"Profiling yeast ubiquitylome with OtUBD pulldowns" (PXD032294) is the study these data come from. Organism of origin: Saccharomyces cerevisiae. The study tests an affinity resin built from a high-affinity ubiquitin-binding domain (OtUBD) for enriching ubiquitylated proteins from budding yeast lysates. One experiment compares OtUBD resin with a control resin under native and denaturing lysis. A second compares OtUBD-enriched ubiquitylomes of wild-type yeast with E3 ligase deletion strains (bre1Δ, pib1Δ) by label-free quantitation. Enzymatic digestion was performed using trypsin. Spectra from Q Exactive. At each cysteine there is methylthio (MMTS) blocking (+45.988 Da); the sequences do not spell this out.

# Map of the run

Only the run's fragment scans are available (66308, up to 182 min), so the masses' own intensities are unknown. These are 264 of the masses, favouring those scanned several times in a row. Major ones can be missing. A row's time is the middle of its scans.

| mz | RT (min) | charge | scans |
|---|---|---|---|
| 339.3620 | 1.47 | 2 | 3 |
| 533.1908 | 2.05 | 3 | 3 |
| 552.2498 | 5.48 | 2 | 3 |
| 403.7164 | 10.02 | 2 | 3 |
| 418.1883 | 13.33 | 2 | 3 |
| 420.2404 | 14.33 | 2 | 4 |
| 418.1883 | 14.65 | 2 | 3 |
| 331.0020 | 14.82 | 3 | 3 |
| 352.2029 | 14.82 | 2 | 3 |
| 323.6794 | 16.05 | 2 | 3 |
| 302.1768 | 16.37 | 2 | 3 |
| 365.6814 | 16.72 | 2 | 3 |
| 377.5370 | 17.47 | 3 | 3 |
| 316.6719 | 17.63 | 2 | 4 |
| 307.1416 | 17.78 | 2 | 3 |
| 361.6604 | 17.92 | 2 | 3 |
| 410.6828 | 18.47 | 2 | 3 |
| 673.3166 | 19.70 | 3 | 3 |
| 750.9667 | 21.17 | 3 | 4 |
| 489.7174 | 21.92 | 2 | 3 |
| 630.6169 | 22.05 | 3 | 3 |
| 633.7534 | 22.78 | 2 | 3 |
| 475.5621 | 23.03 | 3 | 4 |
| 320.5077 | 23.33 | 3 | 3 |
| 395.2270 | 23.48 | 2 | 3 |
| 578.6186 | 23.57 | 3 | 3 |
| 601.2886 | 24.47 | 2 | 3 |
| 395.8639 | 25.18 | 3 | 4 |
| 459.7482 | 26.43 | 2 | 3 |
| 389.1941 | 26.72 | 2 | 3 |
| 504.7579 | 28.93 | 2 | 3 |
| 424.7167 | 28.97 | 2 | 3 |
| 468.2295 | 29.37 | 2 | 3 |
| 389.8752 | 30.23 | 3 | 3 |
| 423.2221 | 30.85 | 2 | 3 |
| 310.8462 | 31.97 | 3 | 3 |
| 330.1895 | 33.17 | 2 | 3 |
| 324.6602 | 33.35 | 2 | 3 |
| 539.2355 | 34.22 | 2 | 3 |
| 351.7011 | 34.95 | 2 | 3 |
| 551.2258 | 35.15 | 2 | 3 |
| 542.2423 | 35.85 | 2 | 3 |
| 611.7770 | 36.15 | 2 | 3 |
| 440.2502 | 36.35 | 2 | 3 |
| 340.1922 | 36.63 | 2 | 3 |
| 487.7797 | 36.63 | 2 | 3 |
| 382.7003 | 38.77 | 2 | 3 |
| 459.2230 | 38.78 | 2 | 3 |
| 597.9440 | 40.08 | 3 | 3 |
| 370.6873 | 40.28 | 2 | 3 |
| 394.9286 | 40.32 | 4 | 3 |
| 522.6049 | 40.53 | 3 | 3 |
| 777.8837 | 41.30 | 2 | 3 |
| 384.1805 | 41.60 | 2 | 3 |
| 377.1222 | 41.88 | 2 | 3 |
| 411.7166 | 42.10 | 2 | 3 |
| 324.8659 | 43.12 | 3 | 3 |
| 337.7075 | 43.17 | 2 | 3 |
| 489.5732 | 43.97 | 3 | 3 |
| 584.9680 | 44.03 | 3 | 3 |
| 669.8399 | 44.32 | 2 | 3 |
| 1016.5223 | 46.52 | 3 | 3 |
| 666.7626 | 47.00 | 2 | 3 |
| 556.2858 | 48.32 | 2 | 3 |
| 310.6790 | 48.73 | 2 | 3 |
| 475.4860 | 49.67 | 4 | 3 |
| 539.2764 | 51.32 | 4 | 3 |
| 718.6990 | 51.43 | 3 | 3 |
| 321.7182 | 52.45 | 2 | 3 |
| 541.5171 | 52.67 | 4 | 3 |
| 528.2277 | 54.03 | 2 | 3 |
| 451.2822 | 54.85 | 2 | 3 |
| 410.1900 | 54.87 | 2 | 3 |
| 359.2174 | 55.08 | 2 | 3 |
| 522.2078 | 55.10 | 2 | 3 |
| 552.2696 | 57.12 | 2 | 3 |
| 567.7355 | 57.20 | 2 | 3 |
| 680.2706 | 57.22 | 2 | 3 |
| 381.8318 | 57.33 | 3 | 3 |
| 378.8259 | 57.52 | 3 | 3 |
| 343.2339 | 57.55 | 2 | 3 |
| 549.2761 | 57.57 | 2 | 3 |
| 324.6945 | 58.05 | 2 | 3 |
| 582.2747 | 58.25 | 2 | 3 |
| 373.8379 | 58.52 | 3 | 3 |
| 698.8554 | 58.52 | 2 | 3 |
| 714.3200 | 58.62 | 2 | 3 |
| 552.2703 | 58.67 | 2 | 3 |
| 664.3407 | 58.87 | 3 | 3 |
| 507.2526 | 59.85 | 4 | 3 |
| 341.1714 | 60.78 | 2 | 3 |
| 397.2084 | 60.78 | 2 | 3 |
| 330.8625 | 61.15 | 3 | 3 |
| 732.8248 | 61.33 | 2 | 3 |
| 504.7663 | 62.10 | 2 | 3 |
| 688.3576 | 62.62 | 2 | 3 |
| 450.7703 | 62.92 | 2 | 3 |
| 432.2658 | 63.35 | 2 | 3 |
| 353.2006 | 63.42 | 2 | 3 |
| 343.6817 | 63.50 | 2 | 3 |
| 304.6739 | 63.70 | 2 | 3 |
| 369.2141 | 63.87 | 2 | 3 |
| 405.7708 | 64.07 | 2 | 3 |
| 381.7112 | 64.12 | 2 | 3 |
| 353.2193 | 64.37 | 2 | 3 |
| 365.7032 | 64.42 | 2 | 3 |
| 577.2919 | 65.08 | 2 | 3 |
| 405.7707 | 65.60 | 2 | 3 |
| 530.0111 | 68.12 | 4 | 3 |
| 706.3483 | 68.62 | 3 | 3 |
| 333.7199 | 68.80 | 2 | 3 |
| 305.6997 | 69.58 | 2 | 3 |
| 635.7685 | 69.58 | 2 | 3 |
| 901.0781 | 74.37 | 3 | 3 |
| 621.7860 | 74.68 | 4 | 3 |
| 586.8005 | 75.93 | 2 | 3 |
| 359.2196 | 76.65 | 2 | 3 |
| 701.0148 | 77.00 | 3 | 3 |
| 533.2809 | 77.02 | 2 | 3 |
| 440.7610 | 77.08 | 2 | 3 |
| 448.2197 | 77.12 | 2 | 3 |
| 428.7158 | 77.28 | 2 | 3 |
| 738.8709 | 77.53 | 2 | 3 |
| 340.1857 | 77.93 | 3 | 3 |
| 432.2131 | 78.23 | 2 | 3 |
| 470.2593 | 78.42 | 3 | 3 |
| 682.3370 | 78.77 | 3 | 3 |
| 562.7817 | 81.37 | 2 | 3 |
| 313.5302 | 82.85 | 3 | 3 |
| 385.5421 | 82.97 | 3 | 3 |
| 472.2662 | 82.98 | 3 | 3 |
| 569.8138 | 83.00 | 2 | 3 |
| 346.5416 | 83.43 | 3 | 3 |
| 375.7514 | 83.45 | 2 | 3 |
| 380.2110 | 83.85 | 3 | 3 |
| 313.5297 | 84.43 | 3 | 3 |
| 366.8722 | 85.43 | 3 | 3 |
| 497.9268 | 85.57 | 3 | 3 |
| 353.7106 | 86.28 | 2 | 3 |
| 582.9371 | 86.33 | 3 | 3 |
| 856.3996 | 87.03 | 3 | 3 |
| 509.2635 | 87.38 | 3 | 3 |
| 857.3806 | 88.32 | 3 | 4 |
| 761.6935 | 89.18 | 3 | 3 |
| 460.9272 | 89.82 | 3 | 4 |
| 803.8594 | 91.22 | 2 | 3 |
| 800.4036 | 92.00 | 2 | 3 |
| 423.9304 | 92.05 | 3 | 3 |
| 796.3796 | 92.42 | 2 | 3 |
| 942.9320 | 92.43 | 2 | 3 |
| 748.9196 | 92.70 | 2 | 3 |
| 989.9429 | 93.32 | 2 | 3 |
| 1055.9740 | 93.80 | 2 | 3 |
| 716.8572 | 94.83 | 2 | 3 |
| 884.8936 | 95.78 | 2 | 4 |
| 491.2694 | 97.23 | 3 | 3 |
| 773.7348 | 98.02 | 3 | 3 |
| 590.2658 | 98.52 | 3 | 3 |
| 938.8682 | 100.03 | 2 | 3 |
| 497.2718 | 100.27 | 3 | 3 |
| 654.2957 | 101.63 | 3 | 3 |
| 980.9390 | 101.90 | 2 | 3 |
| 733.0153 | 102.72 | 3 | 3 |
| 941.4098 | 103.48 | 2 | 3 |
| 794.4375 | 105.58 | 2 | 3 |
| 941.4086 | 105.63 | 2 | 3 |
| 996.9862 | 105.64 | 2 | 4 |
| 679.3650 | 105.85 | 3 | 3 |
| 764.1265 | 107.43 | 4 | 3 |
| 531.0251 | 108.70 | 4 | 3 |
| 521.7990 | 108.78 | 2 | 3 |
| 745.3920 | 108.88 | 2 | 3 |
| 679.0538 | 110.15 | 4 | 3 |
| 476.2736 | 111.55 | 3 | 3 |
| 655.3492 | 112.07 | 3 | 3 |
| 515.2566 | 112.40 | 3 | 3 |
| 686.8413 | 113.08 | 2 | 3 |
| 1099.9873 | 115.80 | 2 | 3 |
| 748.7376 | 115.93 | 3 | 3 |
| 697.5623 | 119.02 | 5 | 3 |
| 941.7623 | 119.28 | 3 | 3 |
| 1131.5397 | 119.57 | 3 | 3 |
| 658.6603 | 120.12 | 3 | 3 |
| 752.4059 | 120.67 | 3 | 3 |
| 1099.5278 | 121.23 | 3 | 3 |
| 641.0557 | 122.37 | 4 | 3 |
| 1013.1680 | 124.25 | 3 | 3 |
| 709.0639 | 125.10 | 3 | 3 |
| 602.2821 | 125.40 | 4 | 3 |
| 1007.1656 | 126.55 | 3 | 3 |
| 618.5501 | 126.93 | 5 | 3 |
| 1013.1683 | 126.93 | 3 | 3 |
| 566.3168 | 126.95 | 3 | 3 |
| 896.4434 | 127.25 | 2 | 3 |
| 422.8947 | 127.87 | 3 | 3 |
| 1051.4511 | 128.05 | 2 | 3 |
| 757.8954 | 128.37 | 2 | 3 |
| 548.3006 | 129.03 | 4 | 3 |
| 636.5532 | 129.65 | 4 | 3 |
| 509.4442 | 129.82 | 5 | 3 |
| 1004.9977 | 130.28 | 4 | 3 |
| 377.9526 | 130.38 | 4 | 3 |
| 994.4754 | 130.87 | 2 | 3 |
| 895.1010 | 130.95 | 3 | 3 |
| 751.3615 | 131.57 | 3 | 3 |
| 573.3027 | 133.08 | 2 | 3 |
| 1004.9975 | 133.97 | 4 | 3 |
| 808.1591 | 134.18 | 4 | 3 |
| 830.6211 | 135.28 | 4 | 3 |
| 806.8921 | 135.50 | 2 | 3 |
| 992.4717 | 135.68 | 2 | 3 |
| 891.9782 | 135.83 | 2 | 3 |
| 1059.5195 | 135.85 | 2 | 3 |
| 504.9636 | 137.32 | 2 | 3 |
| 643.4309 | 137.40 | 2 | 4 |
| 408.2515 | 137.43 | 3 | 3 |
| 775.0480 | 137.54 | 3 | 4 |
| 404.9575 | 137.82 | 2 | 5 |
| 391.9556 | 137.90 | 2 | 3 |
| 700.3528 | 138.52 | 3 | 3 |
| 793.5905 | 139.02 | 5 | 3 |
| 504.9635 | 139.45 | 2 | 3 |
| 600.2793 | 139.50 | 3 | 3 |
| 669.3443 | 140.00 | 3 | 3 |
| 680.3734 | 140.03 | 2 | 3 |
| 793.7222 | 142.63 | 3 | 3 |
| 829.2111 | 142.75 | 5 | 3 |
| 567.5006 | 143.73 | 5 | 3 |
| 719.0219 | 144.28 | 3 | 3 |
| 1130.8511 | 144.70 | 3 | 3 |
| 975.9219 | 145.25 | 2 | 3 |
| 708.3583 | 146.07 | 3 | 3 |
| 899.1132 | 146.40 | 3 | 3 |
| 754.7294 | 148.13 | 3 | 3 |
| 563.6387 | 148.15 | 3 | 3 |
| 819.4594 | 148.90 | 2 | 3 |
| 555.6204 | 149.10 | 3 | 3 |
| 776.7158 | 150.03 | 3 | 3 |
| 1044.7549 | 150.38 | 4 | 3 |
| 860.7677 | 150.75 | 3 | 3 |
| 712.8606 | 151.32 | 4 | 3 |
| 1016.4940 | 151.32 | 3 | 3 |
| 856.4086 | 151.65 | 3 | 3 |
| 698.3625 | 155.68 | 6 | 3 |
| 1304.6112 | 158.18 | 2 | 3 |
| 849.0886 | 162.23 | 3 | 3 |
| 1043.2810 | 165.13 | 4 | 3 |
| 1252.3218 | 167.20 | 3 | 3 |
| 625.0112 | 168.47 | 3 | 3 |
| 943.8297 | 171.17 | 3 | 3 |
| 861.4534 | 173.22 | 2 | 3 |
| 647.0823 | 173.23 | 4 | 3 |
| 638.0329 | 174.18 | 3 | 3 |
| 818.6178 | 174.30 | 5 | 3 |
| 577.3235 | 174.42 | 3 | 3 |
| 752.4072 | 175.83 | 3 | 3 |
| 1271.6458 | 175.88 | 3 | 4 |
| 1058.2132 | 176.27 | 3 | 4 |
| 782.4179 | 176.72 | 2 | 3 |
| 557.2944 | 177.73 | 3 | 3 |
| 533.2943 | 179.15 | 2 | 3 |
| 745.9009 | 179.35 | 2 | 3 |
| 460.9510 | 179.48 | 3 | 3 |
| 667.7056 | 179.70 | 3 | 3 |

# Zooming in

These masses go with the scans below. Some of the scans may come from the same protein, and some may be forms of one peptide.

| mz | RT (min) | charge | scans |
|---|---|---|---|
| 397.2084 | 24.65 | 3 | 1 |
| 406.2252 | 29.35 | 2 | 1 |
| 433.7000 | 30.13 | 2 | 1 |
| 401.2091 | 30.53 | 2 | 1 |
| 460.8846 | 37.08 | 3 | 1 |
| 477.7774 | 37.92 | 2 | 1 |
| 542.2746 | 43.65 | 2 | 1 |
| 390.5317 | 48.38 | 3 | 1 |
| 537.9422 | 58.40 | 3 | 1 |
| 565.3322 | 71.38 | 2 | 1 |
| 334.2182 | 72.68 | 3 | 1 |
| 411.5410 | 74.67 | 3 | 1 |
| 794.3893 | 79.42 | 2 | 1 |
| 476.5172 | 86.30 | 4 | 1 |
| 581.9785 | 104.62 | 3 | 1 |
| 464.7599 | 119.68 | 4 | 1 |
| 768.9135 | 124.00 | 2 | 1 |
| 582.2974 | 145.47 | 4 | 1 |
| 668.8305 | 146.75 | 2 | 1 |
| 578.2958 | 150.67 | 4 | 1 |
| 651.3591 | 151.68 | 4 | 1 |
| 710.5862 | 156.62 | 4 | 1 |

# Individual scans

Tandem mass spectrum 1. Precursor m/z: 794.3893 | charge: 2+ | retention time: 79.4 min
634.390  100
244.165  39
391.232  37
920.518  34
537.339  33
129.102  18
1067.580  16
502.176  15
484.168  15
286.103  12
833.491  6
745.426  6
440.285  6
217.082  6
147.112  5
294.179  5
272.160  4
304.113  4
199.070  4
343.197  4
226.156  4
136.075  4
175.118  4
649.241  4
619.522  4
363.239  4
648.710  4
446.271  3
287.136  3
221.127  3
Ranking: not identified

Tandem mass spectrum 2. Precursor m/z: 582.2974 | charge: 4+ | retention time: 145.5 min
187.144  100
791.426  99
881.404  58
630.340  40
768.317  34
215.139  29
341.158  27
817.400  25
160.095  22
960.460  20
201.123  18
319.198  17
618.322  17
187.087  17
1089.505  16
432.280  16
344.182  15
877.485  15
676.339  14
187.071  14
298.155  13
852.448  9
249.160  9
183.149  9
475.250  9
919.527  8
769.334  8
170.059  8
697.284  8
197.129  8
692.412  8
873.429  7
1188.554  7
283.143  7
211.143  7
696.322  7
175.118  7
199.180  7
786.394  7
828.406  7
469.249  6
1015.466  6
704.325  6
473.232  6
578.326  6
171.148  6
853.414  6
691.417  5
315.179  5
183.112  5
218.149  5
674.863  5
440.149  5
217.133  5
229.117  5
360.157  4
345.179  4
Ranking:
* KM(ox)YEEALWPGWKPFDITAK (very strong)
Fragment annotation: y2 +AK = 218.149; y3 +T = 319.198; y4 +I = 432.280; y7 +PFD = 791.426; y8 +K = 919.527; y11^2+ +PGW = 630.340; b5 = 697.284; b6 +A = 768.317; b7 +L = 881.404; b11^2+ = 704.325; y2-NH3 = 201.123; a7 = 853.414; int. WPG = 341.158; int. PFD = 360.157; int. M(ox)YE = 440.149

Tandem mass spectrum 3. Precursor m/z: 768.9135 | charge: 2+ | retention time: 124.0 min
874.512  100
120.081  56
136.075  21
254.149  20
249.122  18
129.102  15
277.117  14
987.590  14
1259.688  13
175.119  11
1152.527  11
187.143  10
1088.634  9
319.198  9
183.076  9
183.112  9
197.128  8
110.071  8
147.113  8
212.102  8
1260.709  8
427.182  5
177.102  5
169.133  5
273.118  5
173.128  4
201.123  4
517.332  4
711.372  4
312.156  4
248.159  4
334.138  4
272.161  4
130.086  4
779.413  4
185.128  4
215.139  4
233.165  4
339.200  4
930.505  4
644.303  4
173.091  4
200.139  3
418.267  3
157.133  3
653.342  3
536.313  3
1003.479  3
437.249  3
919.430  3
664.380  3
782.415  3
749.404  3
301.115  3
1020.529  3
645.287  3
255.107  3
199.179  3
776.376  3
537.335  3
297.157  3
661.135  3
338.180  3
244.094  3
Ranking:
* FEGNTLPIQVVYR as its M+1 isotope (very strong)
Fragment annotation: y1 +R = 175.119; y2 +Y = 338.180; y3 +V = 437.249; y4 +V = 536.313; y5 +Q = 664.380; y7 +PI = 874.512; y8 +L = 987.590; y9 +T = 1088.634; y11 +GN = 1259.688; b2 +FE = 277.117; b3 +G = 334.138; b6-H2O = 644.303; b6-NH3 = 645.287; a2 = 249.122; int. TL-CO = 187.143; int. TL-H2O = 197.128; int. TL = 215.139; int. GNT-H2O = 255.107; int. GNT = 273.118; int. EGN = 301.115; int. PIQ = 339.200; int. PIQVV = 537.335; immonium F = 120.081; immonium Y = 136.075

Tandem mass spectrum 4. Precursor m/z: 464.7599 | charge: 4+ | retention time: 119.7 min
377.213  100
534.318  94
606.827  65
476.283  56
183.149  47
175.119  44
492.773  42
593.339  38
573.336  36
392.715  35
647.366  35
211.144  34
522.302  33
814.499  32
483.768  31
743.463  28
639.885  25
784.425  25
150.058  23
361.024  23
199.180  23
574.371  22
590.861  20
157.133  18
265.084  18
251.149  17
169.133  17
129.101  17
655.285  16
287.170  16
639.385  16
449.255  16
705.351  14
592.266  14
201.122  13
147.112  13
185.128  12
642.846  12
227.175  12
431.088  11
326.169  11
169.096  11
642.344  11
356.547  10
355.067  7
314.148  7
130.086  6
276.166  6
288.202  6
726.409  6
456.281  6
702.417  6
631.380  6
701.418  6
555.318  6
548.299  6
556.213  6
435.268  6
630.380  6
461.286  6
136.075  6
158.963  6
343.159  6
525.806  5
Ranking:
* RPFFVHLSIDAPVTTR (very strong)
Fragment annotation: y1 +R = 175.119; y2 +T = 276.166; y3 +T = 377.213; y4 +V = 476.283; y5 +P = 573.336; y5^2+ = 287.170; b4 = 548.299; b5 +V = 647.366; b6 +H = 784.425; b6^2+ = 392.715; b7^2+ +L = 449.255; b8^2+ +S = 492.773; b10^2+ +ID = 606.827; b11^2+ +A = 642.344; y5-H2O = 555.318; b8-H2O^2+ = 483.768; int. AP = 169.096; int. LS = 201.122; int. HL = 251.149; b11^2+ isotope = 642.846

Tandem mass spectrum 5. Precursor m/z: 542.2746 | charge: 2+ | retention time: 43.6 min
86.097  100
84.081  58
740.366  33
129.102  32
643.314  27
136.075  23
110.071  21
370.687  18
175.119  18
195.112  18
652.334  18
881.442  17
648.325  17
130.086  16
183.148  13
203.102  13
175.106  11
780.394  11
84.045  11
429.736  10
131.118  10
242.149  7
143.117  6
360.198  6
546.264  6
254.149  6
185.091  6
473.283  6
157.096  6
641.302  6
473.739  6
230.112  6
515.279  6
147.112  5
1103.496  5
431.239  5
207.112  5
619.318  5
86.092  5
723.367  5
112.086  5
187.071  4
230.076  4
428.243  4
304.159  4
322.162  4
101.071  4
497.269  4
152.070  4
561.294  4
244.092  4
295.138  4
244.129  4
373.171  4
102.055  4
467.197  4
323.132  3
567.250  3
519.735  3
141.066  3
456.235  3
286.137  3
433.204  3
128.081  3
Ranking:
* (pyro)-QNPISKEER (very strong)
Fragment annotation: y1 +R = 175.119; y2 +E = 304.159; y3 +E = 433.204; y4 +K = 561.294; y5 +S = 648.325; y7^2+ +PI = 429.736; b3 +(pyro)-QNP = 323.132; b7 = 780.394; a1 = 84.045; a3 = 295.138; immonium K-NH3 = 84.081; immonium L/I = 86.097; immonium Q = 101.071; immonium E = 102.055; immonium R-NH3 = 112.086

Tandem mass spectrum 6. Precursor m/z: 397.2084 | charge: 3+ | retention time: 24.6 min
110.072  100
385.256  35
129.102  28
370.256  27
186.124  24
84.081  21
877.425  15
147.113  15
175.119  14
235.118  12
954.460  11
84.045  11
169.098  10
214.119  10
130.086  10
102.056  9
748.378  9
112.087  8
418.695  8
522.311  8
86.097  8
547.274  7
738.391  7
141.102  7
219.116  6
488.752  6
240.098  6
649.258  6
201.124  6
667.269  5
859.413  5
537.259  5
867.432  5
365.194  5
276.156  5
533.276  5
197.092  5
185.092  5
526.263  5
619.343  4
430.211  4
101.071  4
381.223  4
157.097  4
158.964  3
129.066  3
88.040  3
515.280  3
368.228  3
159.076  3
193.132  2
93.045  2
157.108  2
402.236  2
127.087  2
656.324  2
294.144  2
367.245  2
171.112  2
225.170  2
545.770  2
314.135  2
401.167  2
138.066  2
Ranking:
* VNVEENKTEK (very strong)
Fragment annotation: y1 +K = 147.113; y2 +E = 276.156; y5 +NKT = 619.343; y6 +E = 748.378; y7 +E = 877.425; y8^2+ +V = 488.752; y9^2+ +N = 545.770; b2 +VN = 214.119; y1-H2O = 129.102; y1-NH3 = 130.086; y7-H2O = 859.413; y7-H2O^2+ = 430.211; y9-NH3^2+ = 537.259; b2-NH3 = 197.092; a2 = 186.124; immonium E-H2O = 84.045; immonium K-NH3 = 84.081; immonium E = 102.056

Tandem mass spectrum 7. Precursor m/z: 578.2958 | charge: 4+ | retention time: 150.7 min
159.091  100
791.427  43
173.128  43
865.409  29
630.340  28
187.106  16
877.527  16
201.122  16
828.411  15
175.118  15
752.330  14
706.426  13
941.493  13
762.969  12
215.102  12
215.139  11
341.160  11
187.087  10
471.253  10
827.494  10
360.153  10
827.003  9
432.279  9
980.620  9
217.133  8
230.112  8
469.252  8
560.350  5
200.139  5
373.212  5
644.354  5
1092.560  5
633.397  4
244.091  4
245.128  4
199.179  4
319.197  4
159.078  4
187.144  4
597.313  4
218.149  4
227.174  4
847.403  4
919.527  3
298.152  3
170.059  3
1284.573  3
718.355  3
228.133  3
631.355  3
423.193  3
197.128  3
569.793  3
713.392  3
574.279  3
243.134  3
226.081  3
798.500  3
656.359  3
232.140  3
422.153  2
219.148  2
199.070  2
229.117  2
Against scan 2, this peptide measures about 16.01 Da lighter. Shared peaks include that scan's y2, y3, y4, y7, y8 and y11^2+. Moved by the same mass: scan 2's b7 to 865.409.
Ranking:
* KMYEEALWPGWKPFDITAK (strong)
Fragment annotation: y2 +AK = 218.149; y3 +T = 319.197; y4 +I = 432.279; y7 +PFD = 791.427; y8 +K = 919.527; y11^2+ +PGW = 630.340; b6 = 752.330; b7 +L = 865.409; y2-H2O = 200.139; y2-NH3 = 201.122; b7-H2O = 847.403; int. IT-CO = 187.144; int. IT-H2O = 197.128; int. IT = 215.139; int. PF-CO = 217.133; int. DI = 229.117; int. PF = 245.128; int. WPG = 341.160; int. PFD = 360.153; int. YEE = 422.153; int. PGWK = 469.252; immonium W = 159.091

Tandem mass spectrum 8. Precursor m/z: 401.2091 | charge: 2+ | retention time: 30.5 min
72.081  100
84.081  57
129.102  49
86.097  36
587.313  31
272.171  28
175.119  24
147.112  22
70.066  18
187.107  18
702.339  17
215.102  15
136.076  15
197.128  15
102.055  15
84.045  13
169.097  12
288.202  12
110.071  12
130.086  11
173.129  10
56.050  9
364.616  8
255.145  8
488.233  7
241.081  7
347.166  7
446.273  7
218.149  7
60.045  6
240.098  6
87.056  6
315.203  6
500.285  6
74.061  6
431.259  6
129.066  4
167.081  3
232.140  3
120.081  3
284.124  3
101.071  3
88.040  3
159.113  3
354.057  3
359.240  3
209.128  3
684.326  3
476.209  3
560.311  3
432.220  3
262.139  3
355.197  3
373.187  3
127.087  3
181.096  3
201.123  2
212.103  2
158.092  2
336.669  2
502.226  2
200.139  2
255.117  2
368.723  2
Ranking:
* VDSVEPR (very strong)
Fragment annotation: y1 +R = 175.119; y2 +P = 272.171; y4 +VE = 500.285; y5 +S = 587.313; y6 +D = 702.339; b2 +VD = 215.102; y1-NH3 = 158.092; y2-NH3 = 255.145; y6-H2O = 684.326; b3-H2O = 284.124; a2 = 187.107; immonium S = 60.045; immonium P = 70.066; immonium V = 72.081; immonium E-H2O = 84.045; immonium D = 88.040; immonium E = 102.055

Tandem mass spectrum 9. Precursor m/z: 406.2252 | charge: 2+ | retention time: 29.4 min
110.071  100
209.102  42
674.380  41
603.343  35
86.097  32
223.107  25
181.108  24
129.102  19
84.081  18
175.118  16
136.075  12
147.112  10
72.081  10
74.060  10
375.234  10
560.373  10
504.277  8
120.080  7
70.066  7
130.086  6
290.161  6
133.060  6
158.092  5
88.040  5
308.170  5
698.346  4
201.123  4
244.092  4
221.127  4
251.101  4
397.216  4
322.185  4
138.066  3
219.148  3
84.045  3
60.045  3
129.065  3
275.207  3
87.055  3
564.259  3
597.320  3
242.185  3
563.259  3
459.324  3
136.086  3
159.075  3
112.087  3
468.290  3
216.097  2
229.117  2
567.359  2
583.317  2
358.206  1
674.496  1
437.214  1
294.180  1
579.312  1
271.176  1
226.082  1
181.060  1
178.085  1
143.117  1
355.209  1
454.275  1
Ranking:
* HAVESLR (very strong)
Fragment annotation: y1 +R = 175.118; y3 +SL = 375.234; y4 +E = 504.277; y5 +V = 603.343; y6 +A = 674.380; b2 +HA = 209.102; b3 +V = 308.170; b4 +E = 437.214; y1-NH3 = 158.092; y2-NH3 = 271.176; y3-NH3 = 358.206; b3-H2O = 290.161; a2 = 181.108; parent-H2O^2+ = 397.216; int. SL = 201.123; int. VE = 229.117; immonium S = 60.045; immonium V = 72.081; immonium E-H2O = 84.045; immonium L/I = 86.097; immonium H = 110.071; immonium R-NH3 = 112.087

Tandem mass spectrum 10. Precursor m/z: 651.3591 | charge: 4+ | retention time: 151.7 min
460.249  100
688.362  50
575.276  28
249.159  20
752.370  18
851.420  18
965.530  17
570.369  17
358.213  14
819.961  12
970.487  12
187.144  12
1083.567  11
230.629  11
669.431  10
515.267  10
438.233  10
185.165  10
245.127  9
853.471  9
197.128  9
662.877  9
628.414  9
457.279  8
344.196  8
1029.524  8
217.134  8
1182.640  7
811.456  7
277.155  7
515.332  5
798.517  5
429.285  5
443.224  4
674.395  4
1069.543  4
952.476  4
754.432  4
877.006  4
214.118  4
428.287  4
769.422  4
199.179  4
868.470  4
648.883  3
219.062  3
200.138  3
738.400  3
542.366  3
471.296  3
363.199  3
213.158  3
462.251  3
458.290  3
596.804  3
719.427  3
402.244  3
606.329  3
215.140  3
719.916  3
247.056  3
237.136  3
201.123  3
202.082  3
Ranking:
* VPFLIVPGHHGGIISNLYLDPTSR (very strong)
Fragment annotation: y3 +TSR = 363.199; y4 +P = 460.249; y4^2+ = 230.629; y5 +D = 575.276; y6 +L = 688.362; y7 +Y = 851.420; b2 +VP = 197.128; b3 +F = 344.196; b4 +L = 457.279; b5 +I = 570.369; b6 +V = 669.431; b12^2+ = 606.329; b13^2+ +I = 662.877; b14^2+ +I = 719.427; b16^2+ +SN = 819.961; y2-NH3 = 245.127; y4-NH3 = 443.224; b16-NH3^2+ = 811.456; a4 = 429.285; a5 = 542.366; int. IV-CO = 185.165; int. IS = 201.123; int. SN = 202.082; int. IV = 213.158; int. LY-CO = 249.159; int. LY = 277.155; int. PFL = 358.213; int. PFLI = 471.296

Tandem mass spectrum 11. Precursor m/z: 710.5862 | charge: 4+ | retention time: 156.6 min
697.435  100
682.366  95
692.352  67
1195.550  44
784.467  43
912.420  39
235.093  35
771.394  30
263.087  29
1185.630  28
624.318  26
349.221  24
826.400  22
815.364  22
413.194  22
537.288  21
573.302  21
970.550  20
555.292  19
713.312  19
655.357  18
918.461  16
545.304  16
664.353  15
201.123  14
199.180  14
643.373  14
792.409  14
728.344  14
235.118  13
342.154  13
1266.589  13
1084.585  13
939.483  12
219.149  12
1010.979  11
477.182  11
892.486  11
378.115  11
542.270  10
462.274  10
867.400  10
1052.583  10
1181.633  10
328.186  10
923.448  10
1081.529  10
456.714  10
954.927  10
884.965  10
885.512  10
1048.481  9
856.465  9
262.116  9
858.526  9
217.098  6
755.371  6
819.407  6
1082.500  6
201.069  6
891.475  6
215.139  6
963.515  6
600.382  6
Ranking:
* FNDESIIIGYFHHAPWPSNEYFR (strong)
Fragment annotation: y5 = 728.344; y6 +S = 815.364; y7 +P = 912.420; y7^2+ = 456.714; y9 +PW = 1195.550; y10 +A = 1266.589; y16^2+ = 1010.979; b2 +FN = 262.116

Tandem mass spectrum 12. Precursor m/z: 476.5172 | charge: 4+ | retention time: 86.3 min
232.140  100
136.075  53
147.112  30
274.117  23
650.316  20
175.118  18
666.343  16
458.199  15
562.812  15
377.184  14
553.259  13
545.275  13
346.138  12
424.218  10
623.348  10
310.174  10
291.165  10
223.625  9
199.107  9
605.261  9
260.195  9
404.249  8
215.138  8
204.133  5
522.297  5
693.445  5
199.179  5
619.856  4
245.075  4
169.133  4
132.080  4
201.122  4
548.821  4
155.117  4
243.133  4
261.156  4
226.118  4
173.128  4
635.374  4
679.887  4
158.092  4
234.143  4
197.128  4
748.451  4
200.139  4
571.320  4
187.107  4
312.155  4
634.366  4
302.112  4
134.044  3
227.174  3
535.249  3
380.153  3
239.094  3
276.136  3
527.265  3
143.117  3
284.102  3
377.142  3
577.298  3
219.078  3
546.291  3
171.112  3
Ranking:
* KM(ox)TPALNRPVLLENYK (very strong)
Fragment annotation: y1 +K = 147.112; y2 +Y = 310.174; y3 +N = 424.218; y4 +E = 553.259; y5 +L = 666.343; y10^2+ = 623.348; y11^2+ +L = 679.887; b2 +KM(ox) = 276.136; b3 +T = 377.184; b5 +PA = 545.275; b10^2+ = 562.812; y4-H2O = 535.249; b5-H2O = 527.265; int. M(ox)TP = 346.138; immonium Y = 136.075

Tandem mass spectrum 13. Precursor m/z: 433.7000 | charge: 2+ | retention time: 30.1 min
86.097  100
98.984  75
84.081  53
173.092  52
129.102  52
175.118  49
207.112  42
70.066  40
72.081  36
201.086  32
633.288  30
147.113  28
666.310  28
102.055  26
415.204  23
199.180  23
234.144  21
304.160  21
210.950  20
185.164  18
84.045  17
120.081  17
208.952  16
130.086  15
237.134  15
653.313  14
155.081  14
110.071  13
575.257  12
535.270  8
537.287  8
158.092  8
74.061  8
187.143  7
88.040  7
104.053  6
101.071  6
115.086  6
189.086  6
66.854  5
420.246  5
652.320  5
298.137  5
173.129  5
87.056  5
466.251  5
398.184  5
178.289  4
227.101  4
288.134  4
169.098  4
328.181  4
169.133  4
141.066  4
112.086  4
Ranking:
* AEMDSVSK (very strong)
Fragment annotation: y1 +K = 147.113; y2 +S = 234.144; y4 +SV = 420.246; y5 +D = 535.270; y6 +M = 666.310; y7^2+ +E = 398.184; b2 +AE = 201.086; y1-H2O = 129.102; y1-NH3 = 130.086; a2 = 173.092; immonium V = 72.081; immonium E-H2O = 84.045; immonium K-NH3 = 84.081; immonium D = 88.040; immonium E = 102.055; immonium M = 104.053

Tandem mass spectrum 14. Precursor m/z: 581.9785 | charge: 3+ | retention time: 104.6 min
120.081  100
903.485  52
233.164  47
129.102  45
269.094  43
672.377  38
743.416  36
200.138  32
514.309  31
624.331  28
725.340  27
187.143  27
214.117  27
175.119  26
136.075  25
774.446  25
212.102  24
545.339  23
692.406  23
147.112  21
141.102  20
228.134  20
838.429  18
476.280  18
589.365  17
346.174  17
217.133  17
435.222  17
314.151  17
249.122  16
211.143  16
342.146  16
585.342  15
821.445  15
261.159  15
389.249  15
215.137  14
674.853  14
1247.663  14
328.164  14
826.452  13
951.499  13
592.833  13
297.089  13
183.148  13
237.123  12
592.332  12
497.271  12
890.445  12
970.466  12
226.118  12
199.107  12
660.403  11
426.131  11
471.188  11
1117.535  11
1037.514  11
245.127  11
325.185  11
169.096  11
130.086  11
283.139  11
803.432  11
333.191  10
Ranking:
* APNLTPLFM(ox)ASAPNKR (very strong)
Fragment annotation: y1 +R = 175.119; y4 +PNK = 514.309; y5 +A = 585.342; y6 +S = 672.377; y7 +A = 743.416; y8 +M(ox) = 890.445; y9 +F = 1037.514; y11 +PL = 1247.663; y11^2+ = 624.331; y12^2+ +T = 674.853; b2 +AP = 169.096; b3 +N = 283.139; b5 +LT = 497.271; y8-CH4SO = 826.452; y11-CH4SO^2+ = 592.332; a2 = 141.102; int. PNL = 325.185; immonium F = 120.081; y11-CH4SO^2+ isotope = 592.833

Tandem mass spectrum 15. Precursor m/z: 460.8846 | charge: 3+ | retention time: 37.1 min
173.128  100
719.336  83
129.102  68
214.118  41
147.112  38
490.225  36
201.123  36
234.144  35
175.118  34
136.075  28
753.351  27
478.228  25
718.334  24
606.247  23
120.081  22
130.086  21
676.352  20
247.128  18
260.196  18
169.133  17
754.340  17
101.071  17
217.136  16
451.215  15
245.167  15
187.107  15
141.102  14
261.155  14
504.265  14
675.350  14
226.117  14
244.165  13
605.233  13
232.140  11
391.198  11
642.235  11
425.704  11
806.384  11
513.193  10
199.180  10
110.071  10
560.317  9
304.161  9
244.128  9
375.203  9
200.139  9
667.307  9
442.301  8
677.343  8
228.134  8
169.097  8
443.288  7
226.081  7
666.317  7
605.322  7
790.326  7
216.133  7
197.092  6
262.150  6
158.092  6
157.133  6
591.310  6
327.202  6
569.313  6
Ranking:
* DKYALDGQNDNK (very strong)
Fragment annotation: y1 +K = 147.112; y2 +N = 261.155; y4 +ND = 490.225; y7 +DGQ = 790.326; b2 +DK = 244.128; b4 +YA = 478.228; b5 +L = 591.310; y1-H2O = 129.102; y1-NH3 = 130.086; b2-H2O = 226.117; a2 = 216.133; immonium Q = 101.071; immonium Y = 136.075

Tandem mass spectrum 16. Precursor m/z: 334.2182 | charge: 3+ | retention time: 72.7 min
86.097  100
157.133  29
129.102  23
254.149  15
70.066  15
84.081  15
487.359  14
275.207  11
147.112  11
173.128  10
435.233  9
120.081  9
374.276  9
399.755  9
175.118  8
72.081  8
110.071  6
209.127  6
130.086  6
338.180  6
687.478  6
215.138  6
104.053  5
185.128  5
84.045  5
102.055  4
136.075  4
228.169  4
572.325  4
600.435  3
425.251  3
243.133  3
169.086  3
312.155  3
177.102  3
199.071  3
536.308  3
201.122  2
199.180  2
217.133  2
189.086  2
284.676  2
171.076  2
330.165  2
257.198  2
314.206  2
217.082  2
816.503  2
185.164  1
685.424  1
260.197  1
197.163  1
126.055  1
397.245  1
Ranking:
* ALESILVKK (very strong)
Fragment annotation: y1 +K = 147.112; y2 +K = 275.207; y3 +V = 374.276; y4 +L = 487.359; y6 +SI = 687.478; b2 +AL = 185.128; y1-H2O = 129.102; y1-NH3 = 130.086; y2-H2O = 257.198; y7-H2O^2+ = 399.755; a2 = 157.133; int. SI-CO = 173.128; int. ES-CO = 189.086; int. ES-H2O = 199.071; int. SI = 201.122; int. LE-CO = 215.138; int. ES = 217.082; int. VK = 228.169; int. LE = 243.133; int. LES-H2O = 312.155; int. SIL = 314.206; int. LES = 330.165; immonium V = 72.081; immonium E-H2O = 84.045; immonium K-NH3 = 84.081; immonium L/I = 86.097; immonium E = 102.055

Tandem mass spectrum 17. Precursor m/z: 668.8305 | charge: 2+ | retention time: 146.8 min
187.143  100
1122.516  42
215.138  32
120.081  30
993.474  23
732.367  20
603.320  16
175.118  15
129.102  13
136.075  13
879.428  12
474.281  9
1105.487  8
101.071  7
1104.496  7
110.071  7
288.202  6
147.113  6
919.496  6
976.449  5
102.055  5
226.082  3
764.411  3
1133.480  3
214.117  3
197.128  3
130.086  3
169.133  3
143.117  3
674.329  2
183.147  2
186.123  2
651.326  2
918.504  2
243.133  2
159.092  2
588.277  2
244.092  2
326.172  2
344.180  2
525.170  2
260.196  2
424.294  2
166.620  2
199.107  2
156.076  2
Ranking:
* TLENFEEWLR (very strong)
Fragment annotation: y1 +R = 175.118; y2 +L = 288.202; y3 +W = 474.281; y4 +E = 603.320; y5 +E = 732.367; y6 +F = 879.428; y7 +N = 993.474; y8 +E = 1122.516; b2 +TL = 215.138; b3 +E = 344.180; y7-NH3 = 976.449; y8-H2O = 1104.496; y8-NH3 = 1105.487; b2-H2O = 197.128; b3-H2O = 326.172; a2 = 187.143; int. EN-H2O = 226.082; int. LE = 243.133; int. EN = 244.092; immonium E = 102.055; immonium F = 120.081; immonium W = 159.092

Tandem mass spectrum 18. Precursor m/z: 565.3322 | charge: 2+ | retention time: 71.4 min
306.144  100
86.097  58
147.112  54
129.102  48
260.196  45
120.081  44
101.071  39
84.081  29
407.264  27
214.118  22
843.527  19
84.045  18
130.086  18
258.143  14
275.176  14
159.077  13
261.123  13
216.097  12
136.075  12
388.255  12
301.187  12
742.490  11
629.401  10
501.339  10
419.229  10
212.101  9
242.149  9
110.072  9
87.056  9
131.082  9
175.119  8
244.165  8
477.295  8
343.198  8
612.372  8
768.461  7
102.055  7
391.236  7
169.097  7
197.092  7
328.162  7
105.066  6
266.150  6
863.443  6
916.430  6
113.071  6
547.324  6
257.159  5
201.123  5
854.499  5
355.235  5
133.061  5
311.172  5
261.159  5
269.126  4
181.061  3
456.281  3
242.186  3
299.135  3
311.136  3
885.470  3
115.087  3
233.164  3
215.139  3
Ranking:
* ASQTLQIIQK (very strong)
Fragment annotation: y1 +K = 147.112; y2 +Q = 275.176; y3 +I = 388.255; y4 +I = 501.339; y5 +Q = 629.401; y6 +L = 742.490; y7 +T = 843.527; b2 +AS = 159.077; y1-H2O = 129.102; y1-NH3 = 130.086; y2-H2O = 257.159; y2-NH3 = 258.143; y5-NH3 = 612.372; y8-H2O^2+ = 477.295; b3-H2O = 269.126; a2 = 131.082; int. QTL = 343.198; int. LQI = 355.235; int. TLQI = 456.281; immonium Q-NH3 = 84.045; immonium K-NH3 = 84.081; immonium L/I = 86.097; immonium Q = 101.071

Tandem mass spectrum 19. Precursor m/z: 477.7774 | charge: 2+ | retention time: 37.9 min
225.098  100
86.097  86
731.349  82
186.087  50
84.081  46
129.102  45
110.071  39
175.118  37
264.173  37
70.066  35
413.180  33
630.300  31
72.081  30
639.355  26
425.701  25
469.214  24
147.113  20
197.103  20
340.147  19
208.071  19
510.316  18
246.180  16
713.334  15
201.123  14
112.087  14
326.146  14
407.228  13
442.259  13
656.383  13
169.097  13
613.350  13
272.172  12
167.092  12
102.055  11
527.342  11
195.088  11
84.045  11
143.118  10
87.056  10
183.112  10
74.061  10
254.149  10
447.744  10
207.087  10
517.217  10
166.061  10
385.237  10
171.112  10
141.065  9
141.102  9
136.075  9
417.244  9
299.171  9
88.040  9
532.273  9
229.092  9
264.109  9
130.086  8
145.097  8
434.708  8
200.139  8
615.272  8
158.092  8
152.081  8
Ranking:
* ANIEVRPR (very strong)
Fragment annotation: y1 +R = 175.118; y2 +P = 272.172; y4 +VR = 527.342; y4^2+ = 264.173; y5 +E = 656.383; y6^2+ +I = 385.237; y7^2+ +N = 442.259; b2 +AN = 186.087; b3 +I = 299.171; y4-NH3 = 510.316; y5-NH3 = 639.355; a2 = 158.092; immonium P = 70.066; immonium V = 72.081; immonium E-H2O = 84.045; immonium L/I = 86.097; immonium N = 87.056; immonium E = 102.055; immonium R-NH3 = 112.087

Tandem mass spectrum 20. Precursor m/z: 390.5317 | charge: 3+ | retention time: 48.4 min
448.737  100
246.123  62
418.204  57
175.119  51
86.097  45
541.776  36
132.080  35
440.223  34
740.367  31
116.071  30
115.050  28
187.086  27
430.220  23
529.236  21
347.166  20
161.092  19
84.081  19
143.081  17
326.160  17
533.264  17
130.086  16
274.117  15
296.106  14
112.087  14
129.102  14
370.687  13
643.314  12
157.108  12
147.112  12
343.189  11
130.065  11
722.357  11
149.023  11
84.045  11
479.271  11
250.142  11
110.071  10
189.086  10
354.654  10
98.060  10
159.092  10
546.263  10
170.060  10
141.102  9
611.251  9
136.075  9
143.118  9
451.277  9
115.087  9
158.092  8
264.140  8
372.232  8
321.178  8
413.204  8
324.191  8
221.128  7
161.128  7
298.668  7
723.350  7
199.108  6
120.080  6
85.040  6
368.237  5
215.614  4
Ranking:
* SWRPPQAGDR (very strong)
Fragment annotation: y1 +R = 175.119; y3 +GD = 347.166; y4 +A = 418.204; y5 +Q = 546.263; y6 +P = 643.314; y7 +P = 740.367; y7^2+ = 370.687; y8^2+ +R = 448.737; y9^2+ +W = 541.776; b2 +SW = 274.117; b3 +R = 430.220; b3^2+ = 215.614; b4^2+ +P = 264.140; y1-H2O = 157.108; y1-NH3 = 158.092; y5-NH3 = 529.236; y7-H2O = 722.357; y8-NH3^2+ = 440.223; y9-NH3^2+ = 533.264; a2 = 246.123; int. WR = 343.189; int. RPPQ = 479.271; immonium Q-NH3 = 84.045; immonium R-NH3 = 112.087; immonium W = 159.092

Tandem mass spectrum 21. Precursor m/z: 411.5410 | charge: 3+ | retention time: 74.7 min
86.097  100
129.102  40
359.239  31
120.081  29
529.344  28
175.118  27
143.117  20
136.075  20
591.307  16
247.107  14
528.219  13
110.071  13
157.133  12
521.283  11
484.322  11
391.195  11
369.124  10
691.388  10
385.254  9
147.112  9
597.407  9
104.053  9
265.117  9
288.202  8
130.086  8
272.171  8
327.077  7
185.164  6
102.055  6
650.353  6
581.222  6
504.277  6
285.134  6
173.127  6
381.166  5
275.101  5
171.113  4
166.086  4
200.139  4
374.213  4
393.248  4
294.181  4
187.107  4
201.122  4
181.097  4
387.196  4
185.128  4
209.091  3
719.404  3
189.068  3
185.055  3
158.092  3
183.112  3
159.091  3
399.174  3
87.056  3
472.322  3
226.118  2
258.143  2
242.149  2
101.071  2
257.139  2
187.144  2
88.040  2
Ranking:
* HFNELSLTDR as its M+1 isotope (very strong)
Fragment annotation: y1 +R = 175.118; y3 +TD = 391.195; y4 +L = 504.277; y5 +S = 591.307; b2 +HF = 285.134; b3 +N = 399.174; b4 +E = 528.219; y1-NH3 = 158.092; b3-H2O = 381.166; a2 = 257.139; immonium L/I = 86.097; immonium N = 87.056; immonium D = 88.040; immonium E = 102.055; immonium H = 110.071; immonium F = 120.081

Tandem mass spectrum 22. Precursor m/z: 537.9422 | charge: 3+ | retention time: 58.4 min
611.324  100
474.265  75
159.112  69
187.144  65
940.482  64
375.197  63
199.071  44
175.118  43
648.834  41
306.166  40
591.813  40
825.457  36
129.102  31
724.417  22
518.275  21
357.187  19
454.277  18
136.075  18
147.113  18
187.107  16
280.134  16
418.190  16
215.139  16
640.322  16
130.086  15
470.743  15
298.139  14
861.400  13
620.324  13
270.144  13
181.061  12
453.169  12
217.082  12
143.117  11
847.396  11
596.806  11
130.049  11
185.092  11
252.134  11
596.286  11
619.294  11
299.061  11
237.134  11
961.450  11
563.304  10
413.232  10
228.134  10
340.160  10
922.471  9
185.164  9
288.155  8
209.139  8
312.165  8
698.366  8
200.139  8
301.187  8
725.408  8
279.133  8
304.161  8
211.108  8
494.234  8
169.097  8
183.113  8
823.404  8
Ranking: not identified

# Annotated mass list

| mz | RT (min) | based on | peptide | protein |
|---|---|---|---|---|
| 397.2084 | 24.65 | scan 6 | VNVEENKTEK | SUM1 |
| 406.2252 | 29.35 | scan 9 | HAVESLR | BPL1 |
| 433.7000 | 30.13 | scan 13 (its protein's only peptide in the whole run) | AEMDSVSK | CSN9 (rests on one peptide) |
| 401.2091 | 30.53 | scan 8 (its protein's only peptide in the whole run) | VDSVEPR | NPR1 (rests on one peptide) |
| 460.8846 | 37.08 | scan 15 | DKYALDGQNDNK | SEC39 |
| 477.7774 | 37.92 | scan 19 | ANIEVRPR | TPS2 |
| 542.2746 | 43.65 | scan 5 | (pyro)-QNPISKEER | GDI1 |
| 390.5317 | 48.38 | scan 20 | SWRPPQAGDR | RPB8 |
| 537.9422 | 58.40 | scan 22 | unknown | - |
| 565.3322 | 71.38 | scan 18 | ASQTLQIIQK | SEC39 |
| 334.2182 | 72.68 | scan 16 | ALESILVKK | VMA13 |
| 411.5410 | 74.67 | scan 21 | HFNELSLTDR as its M+1 isotope | MNN1 |
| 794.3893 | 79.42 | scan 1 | unknown | - |
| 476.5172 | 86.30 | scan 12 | KM(ox)TPALNRPVLLENYK | TPS2 |
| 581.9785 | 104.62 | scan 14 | APNLTPLFM(ox)ASAPNKR | BPL1 |
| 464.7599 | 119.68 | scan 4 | RPFFVHLSIDAPVTTR | DCD1 |
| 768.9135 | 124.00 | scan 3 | FEGNTLPIQVVYR as its M+1 isotope | MNN1 |
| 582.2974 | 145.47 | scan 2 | KM(ox)YEEALWPGWKPFDITAK | YHB1 |
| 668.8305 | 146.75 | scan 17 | TLENFEEWLR | SEC39 |
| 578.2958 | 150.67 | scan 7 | KMYEEALWPGWKPFDITAK | YHB1 |
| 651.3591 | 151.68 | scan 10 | VPFLIVPGHHGGIISNLYLDPTSR | SPT8 |
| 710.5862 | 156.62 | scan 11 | FNDESIIIGYFHHAPWPSNEYFR | TPS2 |

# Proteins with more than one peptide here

- Scans 3 and 21: 2 peptides of Alpha-1,3-mannosyltransferase MNN1 (MNN1, P39106). These scans cover residues 113-122 and 341-353 of its 762 residues.
- Scans 9 and 14: 2 peptides of Biotin--protein ligase (BPL1, P48445). These scans cover residues 18-24 and 270-285 of its 690 residues.
- Scans 11, 12 and 19: 3 peptides of Trehalose-phosphatase (TPS2, P31688). These scans cover residues 218-240, 552-567 and 730-737 of its 896 residues.
- Scans 15, 17 and 18: 3 peptides of Protein transport protein SEC39 (SEC39, Q12745). These scans cover residues 116-125, 462-471 and 681-692 of its 709 residues.